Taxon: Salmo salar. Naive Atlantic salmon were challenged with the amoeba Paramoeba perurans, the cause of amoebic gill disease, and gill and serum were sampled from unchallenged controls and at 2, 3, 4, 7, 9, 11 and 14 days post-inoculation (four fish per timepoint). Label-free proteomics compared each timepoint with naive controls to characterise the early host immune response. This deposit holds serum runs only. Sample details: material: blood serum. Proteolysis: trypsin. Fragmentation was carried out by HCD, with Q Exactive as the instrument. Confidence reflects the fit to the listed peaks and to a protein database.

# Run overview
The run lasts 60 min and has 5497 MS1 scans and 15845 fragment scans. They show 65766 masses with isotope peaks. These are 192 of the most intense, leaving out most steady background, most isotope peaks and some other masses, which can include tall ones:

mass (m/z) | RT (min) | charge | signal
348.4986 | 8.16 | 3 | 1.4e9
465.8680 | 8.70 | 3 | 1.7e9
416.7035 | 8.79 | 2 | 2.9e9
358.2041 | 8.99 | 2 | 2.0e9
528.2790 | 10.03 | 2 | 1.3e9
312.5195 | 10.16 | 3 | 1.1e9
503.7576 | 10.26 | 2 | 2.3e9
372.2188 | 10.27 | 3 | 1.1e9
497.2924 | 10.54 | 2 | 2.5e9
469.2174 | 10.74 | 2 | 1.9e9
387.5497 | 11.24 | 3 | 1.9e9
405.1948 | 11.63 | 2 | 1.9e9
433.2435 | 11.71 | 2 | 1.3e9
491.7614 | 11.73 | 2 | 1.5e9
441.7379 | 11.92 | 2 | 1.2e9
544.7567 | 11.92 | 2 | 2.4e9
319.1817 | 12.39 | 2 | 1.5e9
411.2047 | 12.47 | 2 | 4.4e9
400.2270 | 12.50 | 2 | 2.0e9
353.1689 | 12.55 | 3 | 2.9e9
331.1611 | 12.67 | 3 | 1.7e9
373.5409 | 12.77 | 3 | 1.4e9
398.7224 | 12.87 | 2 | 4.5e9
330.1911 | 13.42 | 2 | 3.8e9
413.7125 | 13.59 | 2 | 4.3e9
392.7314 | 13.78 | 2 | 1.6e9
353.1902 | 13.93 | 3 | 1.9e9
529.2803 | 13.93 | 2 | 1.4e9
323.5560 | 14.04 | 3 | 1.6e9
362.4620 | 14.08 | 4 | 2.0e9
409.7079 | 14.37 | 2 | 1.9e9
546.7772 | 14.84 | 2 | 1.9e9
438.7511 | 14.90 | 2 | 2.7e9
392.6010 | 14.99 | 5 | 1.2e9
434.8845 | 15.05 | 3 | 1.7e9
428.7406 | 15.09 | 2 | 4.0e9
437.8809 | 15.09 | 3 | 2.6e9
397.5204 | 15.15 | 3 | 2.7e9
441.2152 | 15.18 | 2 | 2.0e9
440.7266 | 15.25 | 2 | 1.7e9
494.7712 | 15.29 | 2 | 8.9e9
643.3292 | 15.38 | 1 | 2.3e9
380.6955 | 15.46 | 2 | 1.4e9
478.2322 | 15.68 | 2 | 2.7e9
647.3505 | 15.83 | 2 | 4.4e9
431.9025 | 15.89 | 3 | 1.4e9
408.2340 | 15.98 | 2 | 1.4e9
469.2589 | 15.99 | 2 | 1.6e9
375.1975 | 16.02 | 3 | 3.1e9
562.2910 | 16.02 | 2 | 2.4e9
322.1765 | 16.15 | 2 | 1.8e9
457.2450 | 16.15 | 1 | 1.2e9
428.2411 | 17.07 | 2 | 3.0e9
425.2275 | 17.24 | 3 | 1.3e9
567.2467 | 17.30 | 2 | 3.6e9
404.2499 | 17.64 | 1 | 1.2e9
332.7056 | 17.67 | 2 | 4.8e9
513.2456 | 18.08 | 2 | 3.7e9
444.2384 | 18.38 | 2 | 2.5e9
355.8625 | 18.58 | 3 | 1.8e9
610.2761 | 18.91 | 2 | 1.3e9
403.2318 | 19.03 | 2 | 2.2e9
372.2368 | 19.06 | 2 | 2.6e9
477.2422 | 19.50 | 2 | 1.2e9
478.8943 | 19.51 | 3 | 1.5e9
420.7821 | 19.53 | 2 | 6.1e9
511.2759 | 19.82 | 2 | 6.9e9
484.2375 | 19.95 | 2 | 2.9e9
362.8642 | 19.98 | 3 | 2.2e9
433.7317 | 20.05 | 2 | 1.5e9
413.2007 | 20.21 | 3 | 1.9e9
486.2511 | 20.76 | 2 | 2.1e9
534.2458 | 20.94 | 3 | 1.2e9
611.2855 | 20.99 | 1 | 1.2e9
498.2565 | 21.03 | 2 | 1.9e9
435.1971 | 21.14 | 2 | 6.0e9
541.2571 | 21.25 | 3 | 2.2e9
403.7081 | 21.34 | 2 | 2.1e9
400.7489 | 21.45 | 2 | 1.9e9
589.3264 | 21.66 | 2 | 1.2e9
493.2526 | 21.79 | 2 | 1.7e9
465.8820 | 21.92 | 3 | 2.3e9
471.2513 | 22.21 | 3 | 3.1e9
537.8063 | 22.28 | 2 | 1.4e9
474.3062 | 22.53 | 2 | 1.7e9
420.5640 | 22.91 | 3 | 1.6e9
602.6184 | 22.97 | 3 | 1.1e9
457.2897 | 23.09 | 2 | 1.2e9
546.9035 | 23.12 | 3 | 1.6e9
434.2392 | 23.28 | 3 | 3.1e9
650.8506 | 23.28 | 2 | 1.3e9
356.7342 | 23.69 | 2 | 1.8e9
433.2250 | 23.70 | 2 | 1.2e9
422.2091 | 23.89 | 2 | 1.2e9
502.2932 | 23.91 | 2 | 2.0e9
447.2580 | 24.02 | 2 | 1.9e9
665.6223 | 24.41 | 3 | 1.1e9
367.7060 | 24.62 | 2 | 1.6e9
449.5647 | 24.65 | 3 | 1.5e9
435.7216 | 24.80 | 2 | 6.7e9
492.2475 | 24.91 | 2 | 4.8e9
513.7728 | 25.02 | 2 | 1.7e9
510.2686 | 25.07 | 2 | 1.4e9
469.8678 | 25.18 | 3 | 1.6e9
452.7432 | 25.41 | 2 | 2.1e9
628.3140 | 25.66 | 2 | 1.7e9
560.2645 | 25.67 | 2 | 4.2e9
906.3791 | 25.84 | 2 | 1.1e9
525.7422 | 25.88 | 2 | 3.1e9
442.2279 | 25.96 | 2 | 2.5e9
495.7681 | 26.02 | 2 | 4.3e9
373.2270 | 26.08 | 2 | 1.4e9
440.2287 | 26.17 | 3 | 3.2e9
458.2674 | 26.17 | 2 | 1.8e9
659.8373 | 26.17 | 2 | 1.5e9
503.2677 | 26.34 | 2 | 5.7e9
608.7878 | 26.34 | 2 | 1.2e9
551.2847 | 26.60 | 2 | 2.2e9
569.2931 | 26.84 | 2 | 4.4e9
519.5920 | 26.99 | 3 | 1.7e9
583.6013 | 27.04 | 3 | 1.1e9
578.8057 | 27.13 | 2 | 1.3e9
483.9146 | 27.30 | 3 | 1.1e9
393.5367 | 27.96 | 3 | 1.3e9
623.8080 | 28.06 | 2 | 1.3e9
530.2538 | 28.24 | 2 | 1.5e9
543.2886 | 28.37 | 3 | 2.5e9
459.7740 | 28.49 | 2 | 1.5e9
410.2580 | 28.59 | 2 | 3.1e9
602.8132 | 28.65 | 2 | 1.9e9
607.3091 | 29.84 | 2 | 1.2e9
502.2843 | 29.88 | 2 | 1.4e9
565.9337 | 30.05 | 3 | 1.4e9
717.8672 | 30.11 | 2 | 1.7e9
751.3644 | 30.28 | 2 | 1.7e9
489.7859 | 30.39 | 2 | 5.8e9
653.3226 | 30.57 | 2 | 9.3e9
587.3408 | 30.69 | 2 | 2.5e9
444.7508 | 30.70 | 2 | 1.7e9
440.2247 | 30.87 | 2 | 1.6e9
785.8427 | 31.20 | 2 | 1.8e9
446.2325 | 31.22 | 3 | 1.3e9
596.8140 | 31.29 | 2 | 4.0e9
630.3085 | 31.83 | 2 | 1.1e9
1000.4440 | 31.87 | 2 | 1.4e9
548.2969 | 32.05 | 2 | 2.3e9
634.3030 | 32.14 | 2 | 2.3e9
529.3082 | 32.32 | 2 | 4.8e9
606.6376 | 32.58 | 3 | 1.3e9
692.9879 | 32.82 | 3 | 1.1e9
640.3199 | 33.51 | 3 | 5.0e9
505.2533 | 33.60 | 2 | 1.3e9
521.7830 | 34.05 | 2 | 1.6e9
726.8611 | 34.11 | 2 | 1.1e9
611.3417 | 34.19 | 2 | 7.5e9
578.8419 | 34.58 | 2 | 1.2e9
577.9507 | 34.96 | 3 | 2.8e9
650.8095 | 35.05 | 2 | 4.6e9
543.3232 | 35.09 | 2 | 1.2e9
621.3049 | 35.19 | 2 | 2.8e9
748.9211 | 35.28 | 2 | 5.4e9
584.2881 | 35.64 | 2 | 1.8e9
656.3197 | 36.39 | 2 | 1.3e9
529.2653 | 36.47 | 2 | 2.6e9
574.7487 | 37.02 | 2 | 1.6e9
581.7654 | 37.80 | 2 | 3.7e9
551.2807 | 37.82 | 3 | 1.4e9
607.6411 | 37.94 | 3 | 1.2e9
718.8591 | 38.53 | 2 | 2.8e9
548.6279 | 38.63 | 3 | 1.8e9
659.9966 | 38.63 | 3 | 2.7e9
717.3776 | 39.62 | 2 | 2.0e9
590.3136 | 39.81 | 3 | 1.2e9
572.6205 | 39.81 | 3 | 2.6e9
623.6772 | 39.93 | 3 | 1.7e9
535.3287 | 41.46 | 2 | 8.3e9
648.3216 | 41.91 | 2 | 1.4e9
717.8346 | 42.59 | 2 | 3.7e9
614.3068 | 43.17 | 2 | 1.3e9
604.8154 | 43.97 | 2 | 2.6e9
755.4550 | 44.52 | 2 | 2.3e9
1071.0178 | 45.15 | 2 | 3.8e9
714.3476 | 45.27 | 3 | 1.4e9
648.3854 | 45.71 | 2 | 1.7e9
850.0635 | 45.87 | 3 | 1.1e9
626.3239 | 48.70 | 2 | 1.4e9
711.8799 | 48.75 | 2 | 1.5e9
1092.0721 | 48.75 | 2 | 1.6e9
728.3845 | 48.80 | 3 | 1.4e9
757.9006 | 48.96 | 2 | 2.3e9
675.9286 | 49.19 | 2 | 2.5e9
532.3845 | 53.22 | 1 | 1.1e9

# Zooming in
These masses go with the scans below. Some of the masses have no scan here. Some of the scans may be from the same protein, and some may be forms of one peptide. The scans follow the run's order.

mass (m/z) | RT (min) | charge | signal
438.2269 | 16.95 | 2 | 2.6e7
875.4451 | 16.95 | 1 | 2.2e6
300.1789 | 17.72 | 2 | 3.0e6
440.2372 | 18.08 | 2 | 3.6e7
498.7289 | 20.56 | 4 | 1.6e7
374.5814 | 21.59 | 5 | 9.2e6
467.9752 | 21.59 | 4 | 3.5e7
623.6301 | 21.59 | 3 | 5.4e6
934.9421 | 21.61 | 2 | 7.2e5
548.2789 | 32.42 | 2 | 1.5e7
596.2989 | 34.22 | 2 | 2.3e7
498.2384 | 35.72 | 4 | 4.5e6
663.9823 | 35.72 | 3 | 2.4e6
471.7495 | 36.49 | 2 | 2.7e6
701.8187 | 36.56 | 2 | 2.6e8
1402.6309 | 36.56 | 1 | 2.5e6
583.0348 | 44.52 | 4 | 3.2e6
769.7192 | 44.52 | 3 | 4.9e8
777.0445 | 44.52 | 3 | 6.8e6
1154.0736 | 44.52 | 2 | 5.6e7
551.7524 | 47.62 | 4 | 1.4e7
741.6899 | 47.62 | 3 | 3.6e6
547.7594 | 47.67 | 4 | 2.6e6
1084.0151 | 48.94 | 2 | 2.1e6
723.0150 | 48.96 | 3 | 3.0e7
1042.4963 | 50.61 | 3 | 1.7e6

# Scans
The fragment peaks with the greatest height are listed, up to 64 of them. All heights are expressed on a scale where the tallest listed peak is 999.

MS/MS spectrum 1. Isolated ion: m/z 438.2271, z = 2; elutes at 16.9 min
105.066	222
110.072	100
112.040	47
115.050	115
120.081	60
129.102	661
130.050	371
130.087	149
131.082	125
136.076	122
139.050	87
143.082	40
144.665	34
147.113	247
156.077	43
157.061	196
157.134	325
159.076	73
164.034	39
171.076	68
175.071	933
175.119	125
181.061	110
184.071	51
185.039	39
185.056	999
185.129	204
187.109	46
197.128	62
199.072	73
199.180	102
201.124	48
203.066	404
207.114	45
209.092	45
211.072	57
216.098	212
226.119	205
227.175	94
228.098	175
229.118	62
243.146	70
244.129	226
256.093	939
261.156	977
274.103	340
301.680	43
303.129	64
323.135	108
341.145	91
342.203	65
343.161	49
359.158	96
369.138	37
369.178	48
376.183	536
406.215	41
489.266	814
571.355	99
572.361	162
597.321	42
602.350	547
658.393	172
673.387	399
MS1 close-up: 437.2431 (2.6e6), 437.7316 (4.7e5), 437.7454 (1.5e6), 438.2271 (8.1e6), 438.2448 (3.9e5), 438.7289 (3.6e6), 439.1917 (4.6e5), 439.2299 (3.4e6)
Assignment: DSALLDNK
Probability: 0.99
Annotation: 185.056 (b2-18); 261.156 (y2); 256.093 (b3-18); 175.071 (a2); 489.266 (y4); 129.102 (y1-18); 602.350 (y5); 376.183 (y3); 203.066 (b2); 673.387 (y6); 274.103 (b3); 157.134 (internal AL-28); 147.113 (y1); 244.129 (y2-17); 185.129 (internal AL); 130.087 (y1-17); 131.082 (internal SA-28); 199.180 (internal LL-28); 359.158 (y3-17); 227.175 (internal LL); 159.076 (internal SA); 243.146 (y2-18); 342.203 (internal LLD); 229.118 (internal LD); 343.161 (internal LDN); 201.124 (internal LD-28); 369.178 (b4-18); 301.680 (y5(2+))

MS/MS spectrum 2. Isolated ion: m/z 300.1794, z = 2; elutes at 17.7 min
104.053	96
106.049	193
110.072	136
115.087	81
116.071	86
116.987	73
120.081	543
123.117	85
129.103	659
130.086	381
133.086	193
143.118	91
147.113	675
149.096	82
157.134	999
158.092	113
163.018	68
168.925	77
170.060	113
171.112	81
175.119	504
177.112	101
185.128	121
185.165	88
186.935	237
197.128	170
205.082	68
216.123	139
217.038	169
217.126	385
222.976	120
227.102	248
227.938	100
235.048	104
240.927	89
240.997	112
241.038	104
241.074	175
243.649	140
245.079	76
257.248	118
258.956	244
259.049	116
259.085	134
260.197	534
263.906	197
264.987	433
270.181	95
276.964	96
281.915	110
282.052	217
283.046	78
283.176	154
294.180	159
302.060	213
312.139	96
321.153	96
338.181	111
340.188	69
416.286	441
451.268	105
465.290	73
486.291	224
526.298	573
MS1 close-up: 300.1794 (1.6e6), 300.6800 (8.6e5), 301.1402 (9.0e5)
Assignment: no reliable match

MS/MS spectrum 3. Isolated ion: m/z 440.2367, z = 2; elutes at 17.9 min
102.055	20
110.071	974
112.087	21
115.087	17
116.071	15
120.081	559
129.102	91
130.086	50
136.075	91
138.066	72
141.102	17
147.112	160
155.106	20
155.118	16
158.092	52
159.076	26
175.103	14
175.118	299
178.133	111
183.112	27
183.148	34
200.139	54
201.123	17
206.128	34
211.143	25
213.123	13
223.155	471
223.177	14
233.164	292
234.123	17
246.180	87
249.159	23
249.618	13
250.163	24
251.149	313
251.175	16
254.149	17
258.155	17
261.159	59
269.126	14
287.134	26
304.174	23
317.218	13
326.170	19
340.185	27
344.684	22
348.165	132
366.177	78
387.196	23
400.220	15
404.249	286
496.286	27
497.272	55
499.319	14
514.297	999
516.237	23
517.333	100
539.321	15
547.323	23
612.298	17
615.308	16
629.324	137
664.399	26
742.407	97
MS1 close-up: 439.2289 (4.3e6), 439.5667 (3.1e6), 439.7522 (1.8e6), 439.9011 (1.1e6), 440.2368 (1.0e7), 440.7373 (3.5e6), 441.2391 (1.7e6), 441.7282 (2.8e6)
Assignment: HLDPLER
Probability: 0.99
Annotation: 514.297 (y4); 110.071 (H immonium); 223.155 (a2); 251.149 (b2); 175.118 (y1); 629.324 (y5); 348.165 (b3-18); 742.407 (y6); 366.177 (b3); 497.272 (y4-17); 158.092 (y1-17); 183.148 (internal PL-28); 496.286 (y4-18); 340.185 (internal PLE); 287.134 (y2-17); 211.143 (internal PL); 112.087 (R-17 immonium); 102.055 (E immonium); 326.170 (internal LDP); 612.298 (y5-17); 400.220 (y3-17)

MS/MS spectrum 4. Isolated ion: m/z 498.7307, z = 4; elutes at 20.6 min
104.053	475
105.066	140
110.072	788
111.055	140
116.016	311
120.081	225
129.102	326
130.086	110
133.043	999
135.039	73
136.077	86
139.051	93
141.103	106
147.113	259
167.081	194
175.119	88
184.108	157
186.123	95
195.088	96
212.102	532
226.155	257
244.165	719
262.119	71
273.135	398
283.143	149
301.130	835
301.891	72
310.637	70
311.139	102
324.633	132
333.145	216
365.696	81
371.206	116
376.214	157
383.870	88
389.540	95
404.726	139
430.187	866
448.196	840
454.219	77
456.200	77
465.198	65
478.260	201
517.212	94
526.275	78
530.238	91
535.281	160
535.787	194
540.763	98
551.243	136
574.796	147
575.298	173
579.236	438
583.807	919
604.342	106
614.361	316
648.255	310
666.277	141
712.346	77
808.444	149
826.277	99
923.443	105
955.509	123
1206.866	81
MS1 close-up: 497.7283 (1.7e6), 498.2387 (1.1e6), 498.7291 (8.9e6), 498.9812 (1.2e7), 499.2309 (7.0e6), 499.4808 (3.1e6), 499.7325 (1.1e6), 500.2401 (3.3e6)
Assignment: HYFMSC[Carbamidomethyl]PNFGHGGK[Carbamidomethyl]APK
Probability: 0.70
Lower-ranked matches: another sequence or form 0.30
Annotation: 133.043 (C(cam) immonium); 583.807 (y11(2+)); 430.187 (b3-18); 448.196 (b3); 301.130 (b2); 110.072 (H immonium); 244.165 (y2); 212.102 (internal PN); 104.053 (M immonium); 579.236 (b4); 273.135 (a2); 129.102 (y1-18); 614.361 (y6); 648.255 (b5-18); 147.113 (y1); 226.155 (y2-18); 120.081 (F immonium); 478.260 (y9(2+)); 535.787 (y10(2+) 13C); 575.298 (y11-17(2+)); 535.281 (y10(2+)); 376.214 (y7(2+)); 184.108 (internal PN-28); 283.143 (internal YF-28); 808.444 (y8); 404.726 (y8(2+)); 551.243 (a4); 324.633 (b5-18(2+)); 955.509 (y9); 371.206 (internal GGK[Carbamidomethyl]A); 130.086 (y1-17); 311.139 (internal YF); 195.088 (internal GH); 389.540 (y11(3+)); 136.077 (Y immonium); 456.200 (internal NFGH); 262.119 (internal NF)

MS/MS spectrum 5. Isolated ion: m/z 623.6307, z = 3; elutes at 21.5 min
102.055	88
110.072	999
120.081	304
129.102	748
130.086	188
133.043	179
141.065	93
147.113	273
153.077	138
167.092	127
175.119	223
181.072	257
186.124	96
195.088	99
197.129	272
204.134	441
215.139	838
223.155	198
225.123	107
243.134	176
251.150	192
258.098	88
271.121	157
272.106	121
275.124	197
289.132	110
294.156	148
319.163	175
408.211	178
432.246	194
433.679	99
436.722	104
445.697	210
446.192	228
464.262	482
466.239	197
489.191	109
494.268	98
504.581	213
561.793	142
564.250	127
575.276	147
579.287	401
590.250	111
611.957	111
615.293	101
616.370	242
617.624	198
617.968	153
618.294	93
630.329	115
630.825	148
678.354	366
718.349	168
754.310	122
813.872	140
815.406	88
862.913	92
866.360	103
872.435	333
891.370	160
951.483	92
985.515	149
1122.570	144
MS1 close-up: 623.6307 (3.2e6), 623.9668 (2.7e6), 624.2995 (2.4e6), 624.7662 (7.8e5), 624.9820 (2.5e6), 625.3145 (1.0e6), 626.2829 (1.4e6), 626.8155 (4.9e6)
Assignment: ELDDHHHLGHVDAAFR
Probability: 0.99
Annotation: 110.072 (H immonium); 215.139 (a2); 464.262 (y4); 579.287 (y5); 678.354 (y6); 872.435 (y8); 120.081 (F immonium); 175.119 (y1); 504.581 (y13(3+)); 223.155 (internal HL-28); 617.624 (p-18(3+)); 275.124 (internal HH); 251.150 (internal HL); 408.211 (y7(2+)); 243.134 (b2); 985.515 (y9); 294.156 (internal GHV); 630.825 (y11(2+) 13C); 1122.570 (y10); 561.793 (y10(2+)); 813.872 (y14(2+)); 167.092 (internal GH-28); 630.329 (y11(2+)); 225.123 (b2-18); 436.722 (y8(2+)); 866.360 (b7-18); 195.088 (internal GH); 433.679 (b7-18(2+)); 102.055 (a1); 815.406 (y7)

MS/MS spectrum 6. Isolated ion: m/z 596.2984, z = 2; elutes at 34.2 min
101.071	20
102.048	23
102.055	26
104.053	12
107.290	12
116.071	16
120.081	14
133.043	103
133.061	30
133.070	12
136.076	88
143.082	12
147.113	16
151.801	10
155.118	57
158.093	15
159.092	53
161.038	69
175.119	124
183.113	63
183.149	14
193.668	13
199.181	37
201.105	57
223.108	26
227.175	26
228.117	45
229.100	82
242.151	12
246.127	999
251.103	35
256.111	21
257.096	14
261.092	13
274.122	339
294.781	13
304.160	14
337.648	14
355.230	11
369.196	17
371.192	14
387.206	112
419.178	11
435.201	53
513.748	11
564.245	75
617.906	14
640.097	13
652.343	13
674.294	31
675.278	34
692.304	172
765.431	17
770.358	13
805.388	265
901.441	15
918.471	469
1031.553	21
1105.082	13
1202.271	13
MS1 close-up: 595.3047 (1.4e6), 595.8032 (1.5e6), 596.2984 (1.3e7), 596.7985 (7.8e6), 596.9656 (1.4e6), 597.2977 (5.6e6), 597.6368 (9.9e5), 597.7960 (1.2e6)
Assignment: C[Carbamidomethyl]ILLQEMER
Probability: 0.99
Annotation: 246.127 (a2); 918.471 (y7); 274.122 (b2); 805.388 (y6); 692.304 (y5); 175.119 (y1); 387.206 (b3); 133.043 (a1); 564.245 (y4); 435.201 (y3); 199.181 (internal IL-28); 675.278 (y5-17); 674.294 (y5-18); 227.175 (internal IL); 102.055 (E immonium); 256.111 (b2-18); 1031.553 (y8); 101.071 (Q immonium); 369.196 (b3-18); 901.441 (y7-17); 158.093 (y1-17); 371.192 (internal LQE); 337.648 (y5-18(2+)); 304.160 (y2); 261.092 (internal EM); 104.053 (M immonium); 242.151 (internal LQ)

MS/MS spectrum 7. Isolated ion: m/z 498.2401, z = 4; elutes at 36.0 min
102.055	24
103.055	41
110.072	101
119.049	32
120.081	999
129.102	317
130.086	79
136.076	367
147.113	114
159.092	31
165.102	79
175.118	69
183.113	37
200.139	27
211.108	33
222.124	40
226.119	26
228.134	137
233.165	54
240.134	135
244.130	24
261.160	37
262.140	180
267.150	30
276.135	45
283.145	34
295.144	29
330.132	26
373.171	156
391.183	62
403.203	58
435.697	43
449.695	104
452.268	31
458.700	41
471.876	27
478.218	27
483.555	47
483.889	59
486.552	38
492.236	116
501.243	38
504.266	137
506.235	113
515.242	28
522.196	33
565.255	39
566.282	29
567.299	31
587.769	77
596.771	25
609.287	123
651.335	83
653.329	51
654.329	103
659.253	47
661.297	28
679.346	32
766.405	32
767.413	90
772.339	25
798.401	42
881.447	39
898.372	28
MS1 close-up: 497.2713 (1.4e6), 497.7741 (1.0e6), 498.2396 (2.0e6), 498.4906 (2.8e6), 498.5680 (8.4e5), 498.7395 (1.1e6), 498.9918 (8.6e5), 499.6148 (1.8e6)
Assignment: EKPGDHDHIYFFLEDK
Probability: 0.99
Annotation: 120.081 (F immonium); 136.076 (Y immonium); 129.102 (y1-18); 262.140 (y2); 373.171 (y3-18); 504.266 (y4); 240.134 (b2-18); 147.113 (y1); 506.235 (b9-18(2+)); 449.695 (b8-18(2+)); 110.072 (H immonium); 651.335 (y5); 130.086 (y1-17); 587.769 (b10-18(2+)); 391.183 (y3); 233.165 (internal FL-28); 659.253 (internal PGDHDH); 798.401 (y6); 458.700 (b8(2+)); 261.160 (internal FL); 522.196 (internal PGDHD); 267.150 (internal FF-28); 295.144 (internal FF); 515.242 (b9(2+)); 898.372 (b8-18); 661.297 (b11-18(2+)); 596.771 (b10(2+)); 102.055 (a1); 244.130 (y2-18)

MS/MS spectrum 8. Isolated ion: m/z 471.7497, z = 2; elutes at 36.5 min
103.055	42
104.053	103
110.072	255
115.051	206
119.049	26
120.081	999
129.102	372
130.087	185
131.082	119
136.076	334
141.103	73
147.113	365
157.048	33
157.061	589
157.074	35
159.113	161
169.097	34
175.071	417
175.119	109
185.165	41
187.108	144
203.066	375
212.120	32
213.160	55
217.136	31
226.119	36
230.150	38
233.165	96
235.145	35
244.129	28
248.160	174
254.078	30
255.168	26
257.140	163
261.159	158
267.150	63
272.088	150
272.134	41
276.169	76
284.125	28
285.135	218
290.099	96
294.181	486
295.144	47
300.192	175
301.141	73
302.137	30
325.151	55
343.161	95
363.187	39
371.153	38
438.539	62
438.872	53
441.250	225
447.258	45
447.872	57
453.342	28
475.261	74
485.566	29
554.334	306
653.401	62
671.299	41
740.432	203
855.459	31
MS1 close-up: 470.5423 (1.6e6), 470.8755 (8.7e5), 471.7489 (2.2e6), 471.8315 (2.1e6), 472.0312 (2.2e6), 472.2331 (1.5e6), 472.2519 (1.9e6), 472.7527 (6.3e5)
Assignment: SDSVLFFK
Probability: 0.99
Annotation: 120.081 (F immonium); 294.181 (y2); 175.071 (a2); 203.066 (b2); 129.102 (y1-18); 147.113 (y1); 554.334 (y4); 441.250 (y3); 740.432 (y6); 130.087 (y1-17); 300.192 (internal SVL); 159.113 (internal SV-28); 261.159 (internal LF); 272.088 (b3-18); 187.108 (internal SV); 290.099 (b3); 233.165 (internal LF-28); 276.169 (y2-18); 267.150 (internal FF-28); 653.401 (y5); 213.160 (internal VL); 295.144 (internal FF); 447.258 (internal SVLF); 185.165 (internal VL-28); 371.153 (b4-18); 169.097 (internal SV-18); 855.459 (y7); 302.137 (internal DSV); 284.125 (internal DSV-18)

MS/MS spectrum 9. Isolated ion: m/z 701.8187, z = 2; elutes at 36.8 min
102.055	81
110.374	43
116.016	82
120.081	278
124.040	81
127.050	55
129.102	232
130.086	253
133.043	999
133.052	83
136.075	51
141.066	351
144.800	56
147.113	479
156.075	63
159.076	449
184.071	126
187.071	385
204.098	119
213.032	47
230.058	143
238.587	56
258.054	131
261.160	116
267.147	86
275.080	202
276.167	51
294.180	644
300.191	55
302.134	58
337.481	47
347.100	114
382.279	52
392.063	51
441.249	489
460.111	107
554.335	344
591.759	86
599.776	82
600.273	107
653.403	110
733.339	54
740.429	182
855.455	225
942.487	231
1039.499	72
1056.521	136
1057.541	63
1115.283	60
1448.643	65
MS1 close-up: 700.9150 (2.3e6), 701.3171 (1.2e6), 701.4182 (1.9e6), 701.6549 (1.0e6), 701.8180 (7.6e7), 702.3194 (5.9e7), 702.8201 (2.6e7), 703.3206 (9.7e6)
Compared with scan 8, the neutral mass is about 460.14 Da heavier. Recurring here: scan 8's y1, y2, y3, y4, y5, y6 and y7.
Assignment: GEC[Carbamidomethyl]NSDSVLFFK
Probability: 0.99
Annotation: 133.043 (C(cam) immonium); 294.180 (y2); 441.249 (y3); 147.113 (y1); 159.076 (a2); 187.071 (b2); 554.335 (y4); 120.081 (F immonium); 130.086 (y1-17); 129.102 (y1-18); 942.487 (y8); 855.455 (y7); 275.080 (internal C[Carbamidomethyl]N); 740.429 (y6); 1056.521 (y9); 261.160 (internal LF); 347.100 (b3); 653.403 (y5); 600.273 (y10-17(2+)); 599.776 (y10-18(2+)); 102.055 (E immonium); 1039.499 (y9-17); 302.134 (internal DSV); 300.191 (internal SVL)

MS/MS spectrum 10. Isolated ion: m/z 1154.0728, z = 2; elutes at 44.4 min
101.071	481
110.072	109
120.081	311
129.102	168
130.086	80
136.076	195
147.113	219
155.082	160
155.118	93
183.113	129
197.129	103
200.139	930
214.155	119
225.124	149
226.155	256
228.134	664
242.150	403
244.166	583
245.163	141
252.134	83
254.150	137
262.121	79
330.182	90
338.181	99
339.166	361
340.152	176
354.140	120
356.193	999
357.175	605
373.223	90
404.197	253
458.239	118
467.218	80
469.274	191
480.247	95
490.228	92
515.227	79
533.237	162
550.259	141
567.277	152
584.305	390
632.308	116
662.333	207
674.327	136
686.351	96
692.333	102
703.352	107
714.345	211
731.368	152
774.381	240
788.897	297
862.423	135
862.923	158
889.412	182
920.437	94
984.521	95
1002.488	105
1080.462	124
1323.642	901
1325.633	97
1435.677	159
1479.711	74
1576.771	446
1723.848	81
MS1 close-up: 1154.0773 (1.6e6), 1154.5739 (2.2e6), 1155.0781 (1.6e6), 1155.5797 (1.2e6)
Assignment: NIQLDFPGVPSHLDAAVEC[Carbamidomethyl]PK
Probability: 0.99
Annotation: 356.193 (b3); 200.139 (a2); 1323.642 (y12); 228.134 (b2); 357.175 (internal QLD); 244.166 (y2); 101.071 (Q immonium); 1576.771 (y15); 242.150 (internal IQ); 584.305 (b5); 339.166 (b3-17); 120.081 (F immonium); 788.897 (y15(2+)); 226.155 (y2-18); 404.197 (y3); 774.381 (y7); 147.113 (y1); 714.345 (b6-17); 662.333 (y12(2+)); 469.274 (b4); 889.412 (y8); 129.102 (y1-18); 533.237 (y4); 155.082 (internal PG); 862.923 (y16(2+) 13C); 567.277 (b5-17); 731.368 (b6); 550.259 (internal PSHLD); 254.150 (internal PGV); 862.423 (y16(2+)); 214.155 (internal IQ-28); 632.308 (y5); 110.072 (H immonium); 703.352 (y6); 1002.488 (y9); 197.129 (internal VP); 338.181 (b3-18); 984.521 (b9); 1723.848 (y16); 130.086 (y1-17); 515.227 (y4-18); 1479.711 (y14)

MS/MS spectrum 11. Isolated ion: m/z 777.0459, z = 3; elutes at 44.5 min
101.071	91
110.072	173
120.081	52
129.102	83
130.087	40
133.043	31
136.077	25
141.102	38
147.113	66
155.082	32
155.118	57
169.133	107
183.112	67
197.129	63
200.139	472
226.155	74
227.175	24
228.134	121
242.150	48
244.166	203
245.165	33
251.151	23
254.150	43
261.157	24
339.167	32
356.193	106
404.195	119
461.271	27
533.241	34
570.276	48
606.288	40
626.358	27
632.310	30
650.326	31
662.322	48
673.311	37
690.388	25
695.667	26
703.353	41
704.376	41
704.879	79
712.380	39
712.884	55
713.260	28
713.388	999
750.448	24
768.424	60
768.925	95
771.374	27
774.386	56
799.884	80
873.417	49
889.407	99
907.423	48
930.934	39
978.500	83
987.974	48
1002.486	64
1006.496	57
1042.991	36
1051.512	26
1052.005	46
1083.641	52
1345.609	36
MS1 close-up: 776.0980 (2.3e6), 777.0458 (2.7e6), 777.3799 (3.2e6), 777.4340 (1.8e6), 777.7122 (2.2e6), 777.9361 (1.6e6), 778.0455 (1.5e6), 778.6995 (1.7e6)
Relative to scan 10, the neutral mass is about 21.98 Da heavier. Shared peaks include that scan's y3, y4, y5, y6, y7, y8, y9 and y12(2+). Shifted by that mass: scan 10's b5 to 606.288, b9 to 1006.496.
Assignment: NIQLDFPGVPSHLDAAVEC[Carbamidomethyl]PK plus a sodium ion in place of a proton (+21.982 Da), site not determined
Probability: 0.90
Annotation: 200.139 (a2); 244.166 (y2); 110.072 (H immonium); 228.134 (b2); 404.195 (y3); 169.133 (internal VP-28); 356.193 (b3); 889.407 (y8); 101.071 (Q immonium); 129.102 (y1-18); 978.500 (a9); 226.155 (y2-18); 147.113 (y1); 1002.486 (y9); 197.129 (internal VP); 1006.496 (b9); 774.386 (y7); 120.081 (F immonium); 907.423 (b8); 662.322 (y12(2+)); 242.150 (internal IQ); 570.276 (y10(2+)); 1052.005 (y19(2+) 13C); 254.150 (internal PGV); 703.353 (y6); 606.288 (b5); 130.087 (y1-17); 930.934 (y17(2+)); 1042.991 (y19-17(2+)); 533.241 (y4); 155.082 (internal PG); 339.167 (b3-17); 133.043 (C(cam) immonium); 632.310 (y5); 771.374 (p-17(3+)); 1051.512 (y19(2+)); 251.151 (internal HL)

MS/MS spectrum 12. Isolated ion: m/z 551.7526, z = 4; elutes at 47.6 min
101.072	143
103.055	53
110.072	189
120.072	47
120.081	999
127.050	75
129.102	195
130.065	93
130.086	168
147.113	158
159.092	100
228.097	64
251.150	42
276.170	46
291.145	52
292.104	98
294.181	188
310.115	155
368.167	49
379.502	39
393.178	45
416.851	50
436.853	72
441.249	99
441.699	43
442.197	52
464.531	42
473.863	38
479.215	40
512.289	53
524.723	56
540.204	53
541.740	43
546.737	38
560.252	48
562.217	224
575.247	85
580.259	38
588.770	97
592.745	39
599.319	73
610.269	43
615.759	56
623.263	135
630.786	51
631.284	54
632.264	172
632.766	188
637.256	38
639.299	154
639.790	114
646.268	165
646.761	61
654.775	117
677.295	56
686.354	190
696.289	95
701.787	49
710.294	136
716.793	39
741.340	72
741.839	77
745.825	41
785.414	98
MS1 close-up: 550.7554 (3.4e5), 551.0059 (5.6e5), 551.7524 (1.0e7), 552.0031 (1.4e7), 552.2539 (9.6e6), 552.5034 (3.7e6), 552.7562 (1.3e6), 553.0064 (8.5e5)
Assignment: unknown

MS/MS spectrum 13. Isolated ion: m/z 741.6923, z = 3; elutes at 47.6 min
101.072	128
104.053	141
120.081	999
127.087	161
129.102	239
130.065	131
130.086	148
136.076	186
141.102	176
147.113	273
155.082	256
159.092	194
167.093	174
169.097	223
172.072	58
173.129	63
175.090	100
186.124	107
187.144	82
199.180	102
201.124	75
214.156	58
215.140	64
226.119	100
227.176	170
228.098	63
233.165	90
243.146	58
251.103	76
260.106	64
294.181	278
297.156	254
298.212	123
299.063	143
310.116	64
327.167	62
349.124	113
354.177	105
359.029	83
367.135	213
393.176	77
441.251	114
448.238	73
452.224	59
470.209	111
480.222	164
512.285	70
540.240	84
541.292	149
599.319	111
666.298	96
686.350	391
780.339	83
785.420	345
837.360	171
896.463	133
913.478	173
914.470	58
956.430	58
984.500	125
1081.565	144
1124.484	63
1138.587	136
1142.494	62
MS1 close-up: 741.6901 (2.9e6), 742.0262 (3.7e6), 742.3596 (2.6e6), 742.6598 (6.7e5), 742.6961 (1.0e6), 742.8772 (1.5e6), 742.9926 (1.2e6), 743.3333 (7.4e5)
Assignment: GDH[Carbamidomethyl]LWNGFTGPAQVSSAFFK
Probability: 0.40
Lower-ranked matches: [Carbamidomethyl]-GDHLWNGFTGPAQVSSAFFK 0.35; another sequence or form 0.25
The doubt is over which residue is modified.
Annotation (top candidate): 120.081 (F immonium); 686.350 (y6); 785.420 (y7); 294.181 (y2); 147.113 (y1); 155.082 (internal GP); 297.156 (internal PAQ); 129.102 (y1-18); 169.097 (internal PA); 367.135 (b3); 159.092 (W immonium); 141.102 (internal PA-28); 913.478 (y8); 837.360 (b7); 480.222 (b4); 127.087 (internal GP-28); 541.292 (y10(2+)); 130.086 (y1-17); 1081.565 (y10); 1138.587 (y11); 101.072 (Q immonium); 441.251 (y3); 349.124 (b3-18); 599.319 (y5); 354.177 (internal GPAQ); 226.119 (internal GPA); 666.298 (b5); 780.339 (b6); 393.176 (internal SSAF); 448.238 (y8-18(2+)); 512.285 (y4); 310.116 (internal DH[Carbamidomethyl]); 1124.484 (b10-18); 327.167 (internal TGPA); 1142.494 (b10); 452.224 (a4); 172.072 (internal NG); 956.430 (b18-18(2+))

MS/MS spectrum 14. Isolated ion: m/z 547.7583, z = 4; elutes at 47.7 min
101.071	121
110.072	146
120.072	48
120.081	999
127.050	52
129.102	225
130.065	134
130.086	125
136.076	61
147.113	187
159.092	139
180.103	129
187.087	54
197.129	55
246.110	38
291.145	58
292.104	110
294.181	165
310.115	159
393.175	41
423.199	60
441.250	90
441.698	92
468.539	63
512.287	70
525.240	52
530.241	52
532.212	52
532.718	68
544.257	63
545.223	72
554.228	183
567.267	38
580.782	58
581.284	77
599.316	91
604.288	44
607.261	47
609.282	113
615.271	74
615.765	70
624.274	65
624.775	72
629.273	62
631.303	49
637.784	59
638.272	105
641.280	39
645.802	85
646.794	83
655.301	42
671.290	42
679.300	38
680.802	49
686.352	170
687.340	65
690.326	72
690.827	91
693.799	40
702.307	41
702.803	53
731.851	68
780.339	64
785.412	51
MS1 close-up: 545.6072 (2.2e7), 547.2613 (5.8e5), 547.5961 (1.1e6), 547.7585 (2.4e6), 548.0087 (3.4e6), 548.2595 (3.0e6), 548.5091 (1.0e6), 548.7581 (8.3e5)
Assignment: unassigned

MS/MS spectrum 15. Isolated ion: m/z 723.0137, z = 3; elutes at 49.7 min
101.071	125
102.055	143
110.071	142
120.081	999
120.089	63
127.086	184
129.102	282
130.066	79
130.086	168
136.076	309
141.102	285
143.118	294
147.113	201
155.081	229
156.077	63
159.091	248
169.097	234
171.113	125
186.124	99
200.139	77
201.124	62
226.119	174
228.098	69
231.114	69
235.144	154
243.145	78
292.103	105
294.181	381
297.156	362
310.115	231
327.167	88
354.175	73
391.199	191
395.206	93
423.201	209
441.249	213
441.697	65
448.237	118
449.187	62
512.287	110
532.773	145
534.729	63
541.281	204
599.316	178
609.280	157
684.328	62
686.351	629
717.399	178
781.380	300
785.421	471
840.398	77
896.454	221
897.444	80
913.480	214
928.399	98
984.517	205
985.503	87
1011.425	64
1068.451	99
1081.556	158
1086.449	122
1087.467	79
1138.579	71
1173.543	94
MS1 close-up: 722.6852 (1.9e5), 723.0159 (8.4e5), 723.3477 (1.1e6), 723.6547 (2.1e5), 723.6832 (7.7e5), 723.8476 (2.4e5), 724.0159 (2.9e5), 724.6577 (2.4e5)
Assignment: GDHLWN[Deamidated]GFTGPAQVSSAFFK
Probability: 0.95
Annotation: 120.081 (F immonium); 686.351 (y6); 785.421 (y7); 294.181 (y2); 297.156 (internal PAQ); 141.102 (internal PA-28); 129.102 (y1-18); 159.091 (W immonium); 169.097 (internal PA); 310.115 (b3); 155.081 (internal GP); 896.454 (y8-17); 913.480 (y8); 441.249 (y3); 423.201 (b4); 984.517 (y9); 541.281 (y10(2+)); 147.113 (y1); 127.086 (internal GP-28); 599.316 (y5); 226.119 (internal GPA); 130.086 (y1-17); 1081.556 (y10); 609.280 (b5); 532.773 (y10-17(2+)); 110.071 (H immonium); 101.071 (Q immonium); 1086.449 (b10); 448.237 (y8-18(2+)); 512.287 (y4); 292.103 (b3-18); 1068.451 (b10-18); 928.399 (b8); 395.206 (a4); 327.167 (internal TGPA); 354.175 (internal GPAQ); 1138.579 (y11); 1011.425 (b9-18); 534.729 (b10-18(2+))

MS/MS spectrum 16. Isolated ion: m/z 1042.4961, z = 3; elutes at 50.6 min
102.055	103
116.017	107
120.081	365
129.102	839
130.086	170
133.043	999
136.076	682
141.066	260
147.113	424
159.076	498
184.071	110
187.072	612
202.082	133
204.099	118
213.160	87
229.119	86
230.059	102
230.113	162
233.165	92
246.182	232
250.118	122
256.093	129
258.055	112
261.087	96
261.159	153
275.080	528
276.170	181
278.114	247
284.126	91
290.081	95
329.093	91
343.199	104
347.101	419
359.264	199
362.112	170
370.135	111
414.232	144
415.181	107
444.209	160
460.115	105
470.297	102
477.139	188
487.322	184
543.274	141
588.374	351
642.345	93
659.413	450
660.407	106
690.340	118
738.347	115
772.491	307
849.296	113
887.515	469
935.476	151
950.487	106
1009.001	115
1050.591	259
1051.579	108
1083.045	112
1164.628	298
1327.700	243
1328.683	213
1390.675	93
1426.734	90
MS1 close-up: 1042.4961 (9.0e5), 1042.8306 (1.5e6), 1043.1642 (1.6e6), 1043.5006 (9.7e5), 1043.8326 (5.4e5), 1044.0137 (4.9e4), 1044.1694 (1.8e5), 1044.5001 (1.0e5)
Against scan 9, the neutral mass is about 1722.84 Da heavier. The peaks in common include scan 9's b2, b3 and y1.
Assignment: GEC[Carbamidomethyl]NSDSVLFFKGEEVYNYDIATQLVK
Probability: 0.99
Annotation: 133.043 (C(cam) immonium); 129.102 (y1-18); 136.076 (Y immonium); 187.072 (b2); 275.080 (internal C[Carbamidomethyl]N); 159.076 (a2); 887.515 (y8); 659.413 (y6); 147.113 (y1); 347.101 (b3); 120.081 (F immonium); 588.374 (y5); 772.491 (y7); 1164.628 (y10); 1050.591 (y9); 278.114 (internal YN); 1327.700 (y11); 246.182 (y2); 359.264 (y3); 477.139 (internal C[Carbamidomethyl]NSD); 487.322 (y4); 276.170 (internal FK); 130.086 (y1-17); 362.112 (internal C[Carbamidomethyl]NS); 230.113 (internal TQ); 444.209 (internal KGEE); 261.159 (internal LF); 935.476 (y16(2+)); 414.232 (internal IATQ); 202.082 (internal NS); 250.118 (internal YN-28); 1009.001 (y17(2+)); 849.296 (b8); 184.071 (internal NS-18); 415.181 (internal GEEV); 343.199 (internal TQL); 102.055 (E immonium); 470.297 (y4-17); 290.081 (internal EC[Carbamidomethyl]); 233.165 (internal LF-28); 329.093 (b3-18); 1426.734 (y12); 213.160 (internal VL); 229.119 (internal EV)

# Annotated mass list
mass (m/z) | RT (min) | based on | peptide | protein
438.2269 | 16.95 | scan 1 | DSALLDNK | apom
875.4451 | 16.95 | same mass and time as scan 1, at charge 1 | DSALLDNK | apom
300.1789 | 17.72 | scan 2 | no label | -
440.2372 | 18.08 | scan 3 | HLDPLER | apom
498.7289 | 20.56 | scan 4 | HYFMSC[Carbamidomethyl]PNFGHGGK[Carbamidomethyl]APK (uncertain) | hpxb, if the peptide is right
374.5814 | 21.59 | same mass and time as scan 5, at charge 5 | ELDDHHHLGHVDAAFR | hpxb
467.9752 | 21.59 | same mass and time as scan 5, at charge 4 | ELDDHHHLGHVDAAFR | hpxb
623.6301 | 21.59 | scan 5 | ELDDHHHLGHVDAAFR | hpxb
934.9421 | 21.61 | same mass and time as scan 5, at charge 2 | ELDDHHHLGHVDAAFR | hpxb
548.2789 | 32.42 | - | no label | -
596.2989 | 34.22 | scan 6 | C[Carbamidomethyl]ILLQEMER | apom
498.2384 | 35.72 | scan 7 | EKPGDHDHIYFFLEDK | hpxb
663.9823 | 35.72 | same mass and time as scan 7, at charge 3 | EKPGDHDHIYFFLEDK | hpxb
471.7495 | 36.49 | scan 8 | SDSVLFFK | hpxb
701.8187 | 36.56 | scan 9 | GEC[Carbamidomethyl]NSDSVLFFK | hpxb
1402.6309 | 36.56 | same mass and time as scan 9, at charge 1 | GEC[Carbamidomethyl]NSDSVLFFK | hpxb
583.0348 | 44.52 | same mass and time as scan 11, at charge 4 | NIQLDFPGVPSHLDAAVEC[Carbamidomethyl]PK with a sodium ion in place of a proton (+21.982 Da); the site is not settled | hpxb
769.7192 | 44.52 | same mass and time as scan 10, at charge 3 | NIQLDFPGVPSHLDAAVEC[Carbamidomethyl]PK | hpxb
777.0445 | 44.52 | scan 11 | NIQLDFPGVPSHLDAAVEC[Carbamidomethyl]PK with a sodium ion in place of a proton (+21.982 Da) (unlocalised) | hpxb
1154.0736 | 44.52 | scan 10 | NIQLDFPGVPSHLDAAVEC[Carbamidomethyl]PK | hpxb
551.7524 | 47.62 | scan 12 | no label | -
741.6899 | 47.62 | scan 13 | GDH[Carbamidomethyl]LWNGFTGPAQVSSAFFK (only a guess) | hpxb, if the peptide is right
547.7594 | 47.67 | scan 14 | no label | -
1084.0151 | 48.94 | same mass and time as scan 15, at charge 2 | GDHLWN[Deamidated]GFTGPAQVSSAFFK | hpxb
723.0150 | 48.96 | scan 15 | GDHLWN[Deamidated]GFTGPAQVSSAFFK | hpxb
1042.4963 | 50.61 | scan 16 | GEC[Carbamidomethyl]NSDSVLFFKGEEVYNYDIATQLVK | hpxb

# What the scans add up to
- Scans 1, 3 and 6: 3 peptides of Apolipoprotein M (apom, A0A1S3NZG5). These scans cover residues 130-145 and 158-165 of its 198 residues.
- Scans 5, 7, 8, 9, 10, 11, 15 and 16: 7 peptides of Hemopexin (hpxb, A0A1S3MVQ2). These scans cover residues 69-104, 109-124 and 140-187 of its 440 residues. Scans 4 and 13 may belong here too.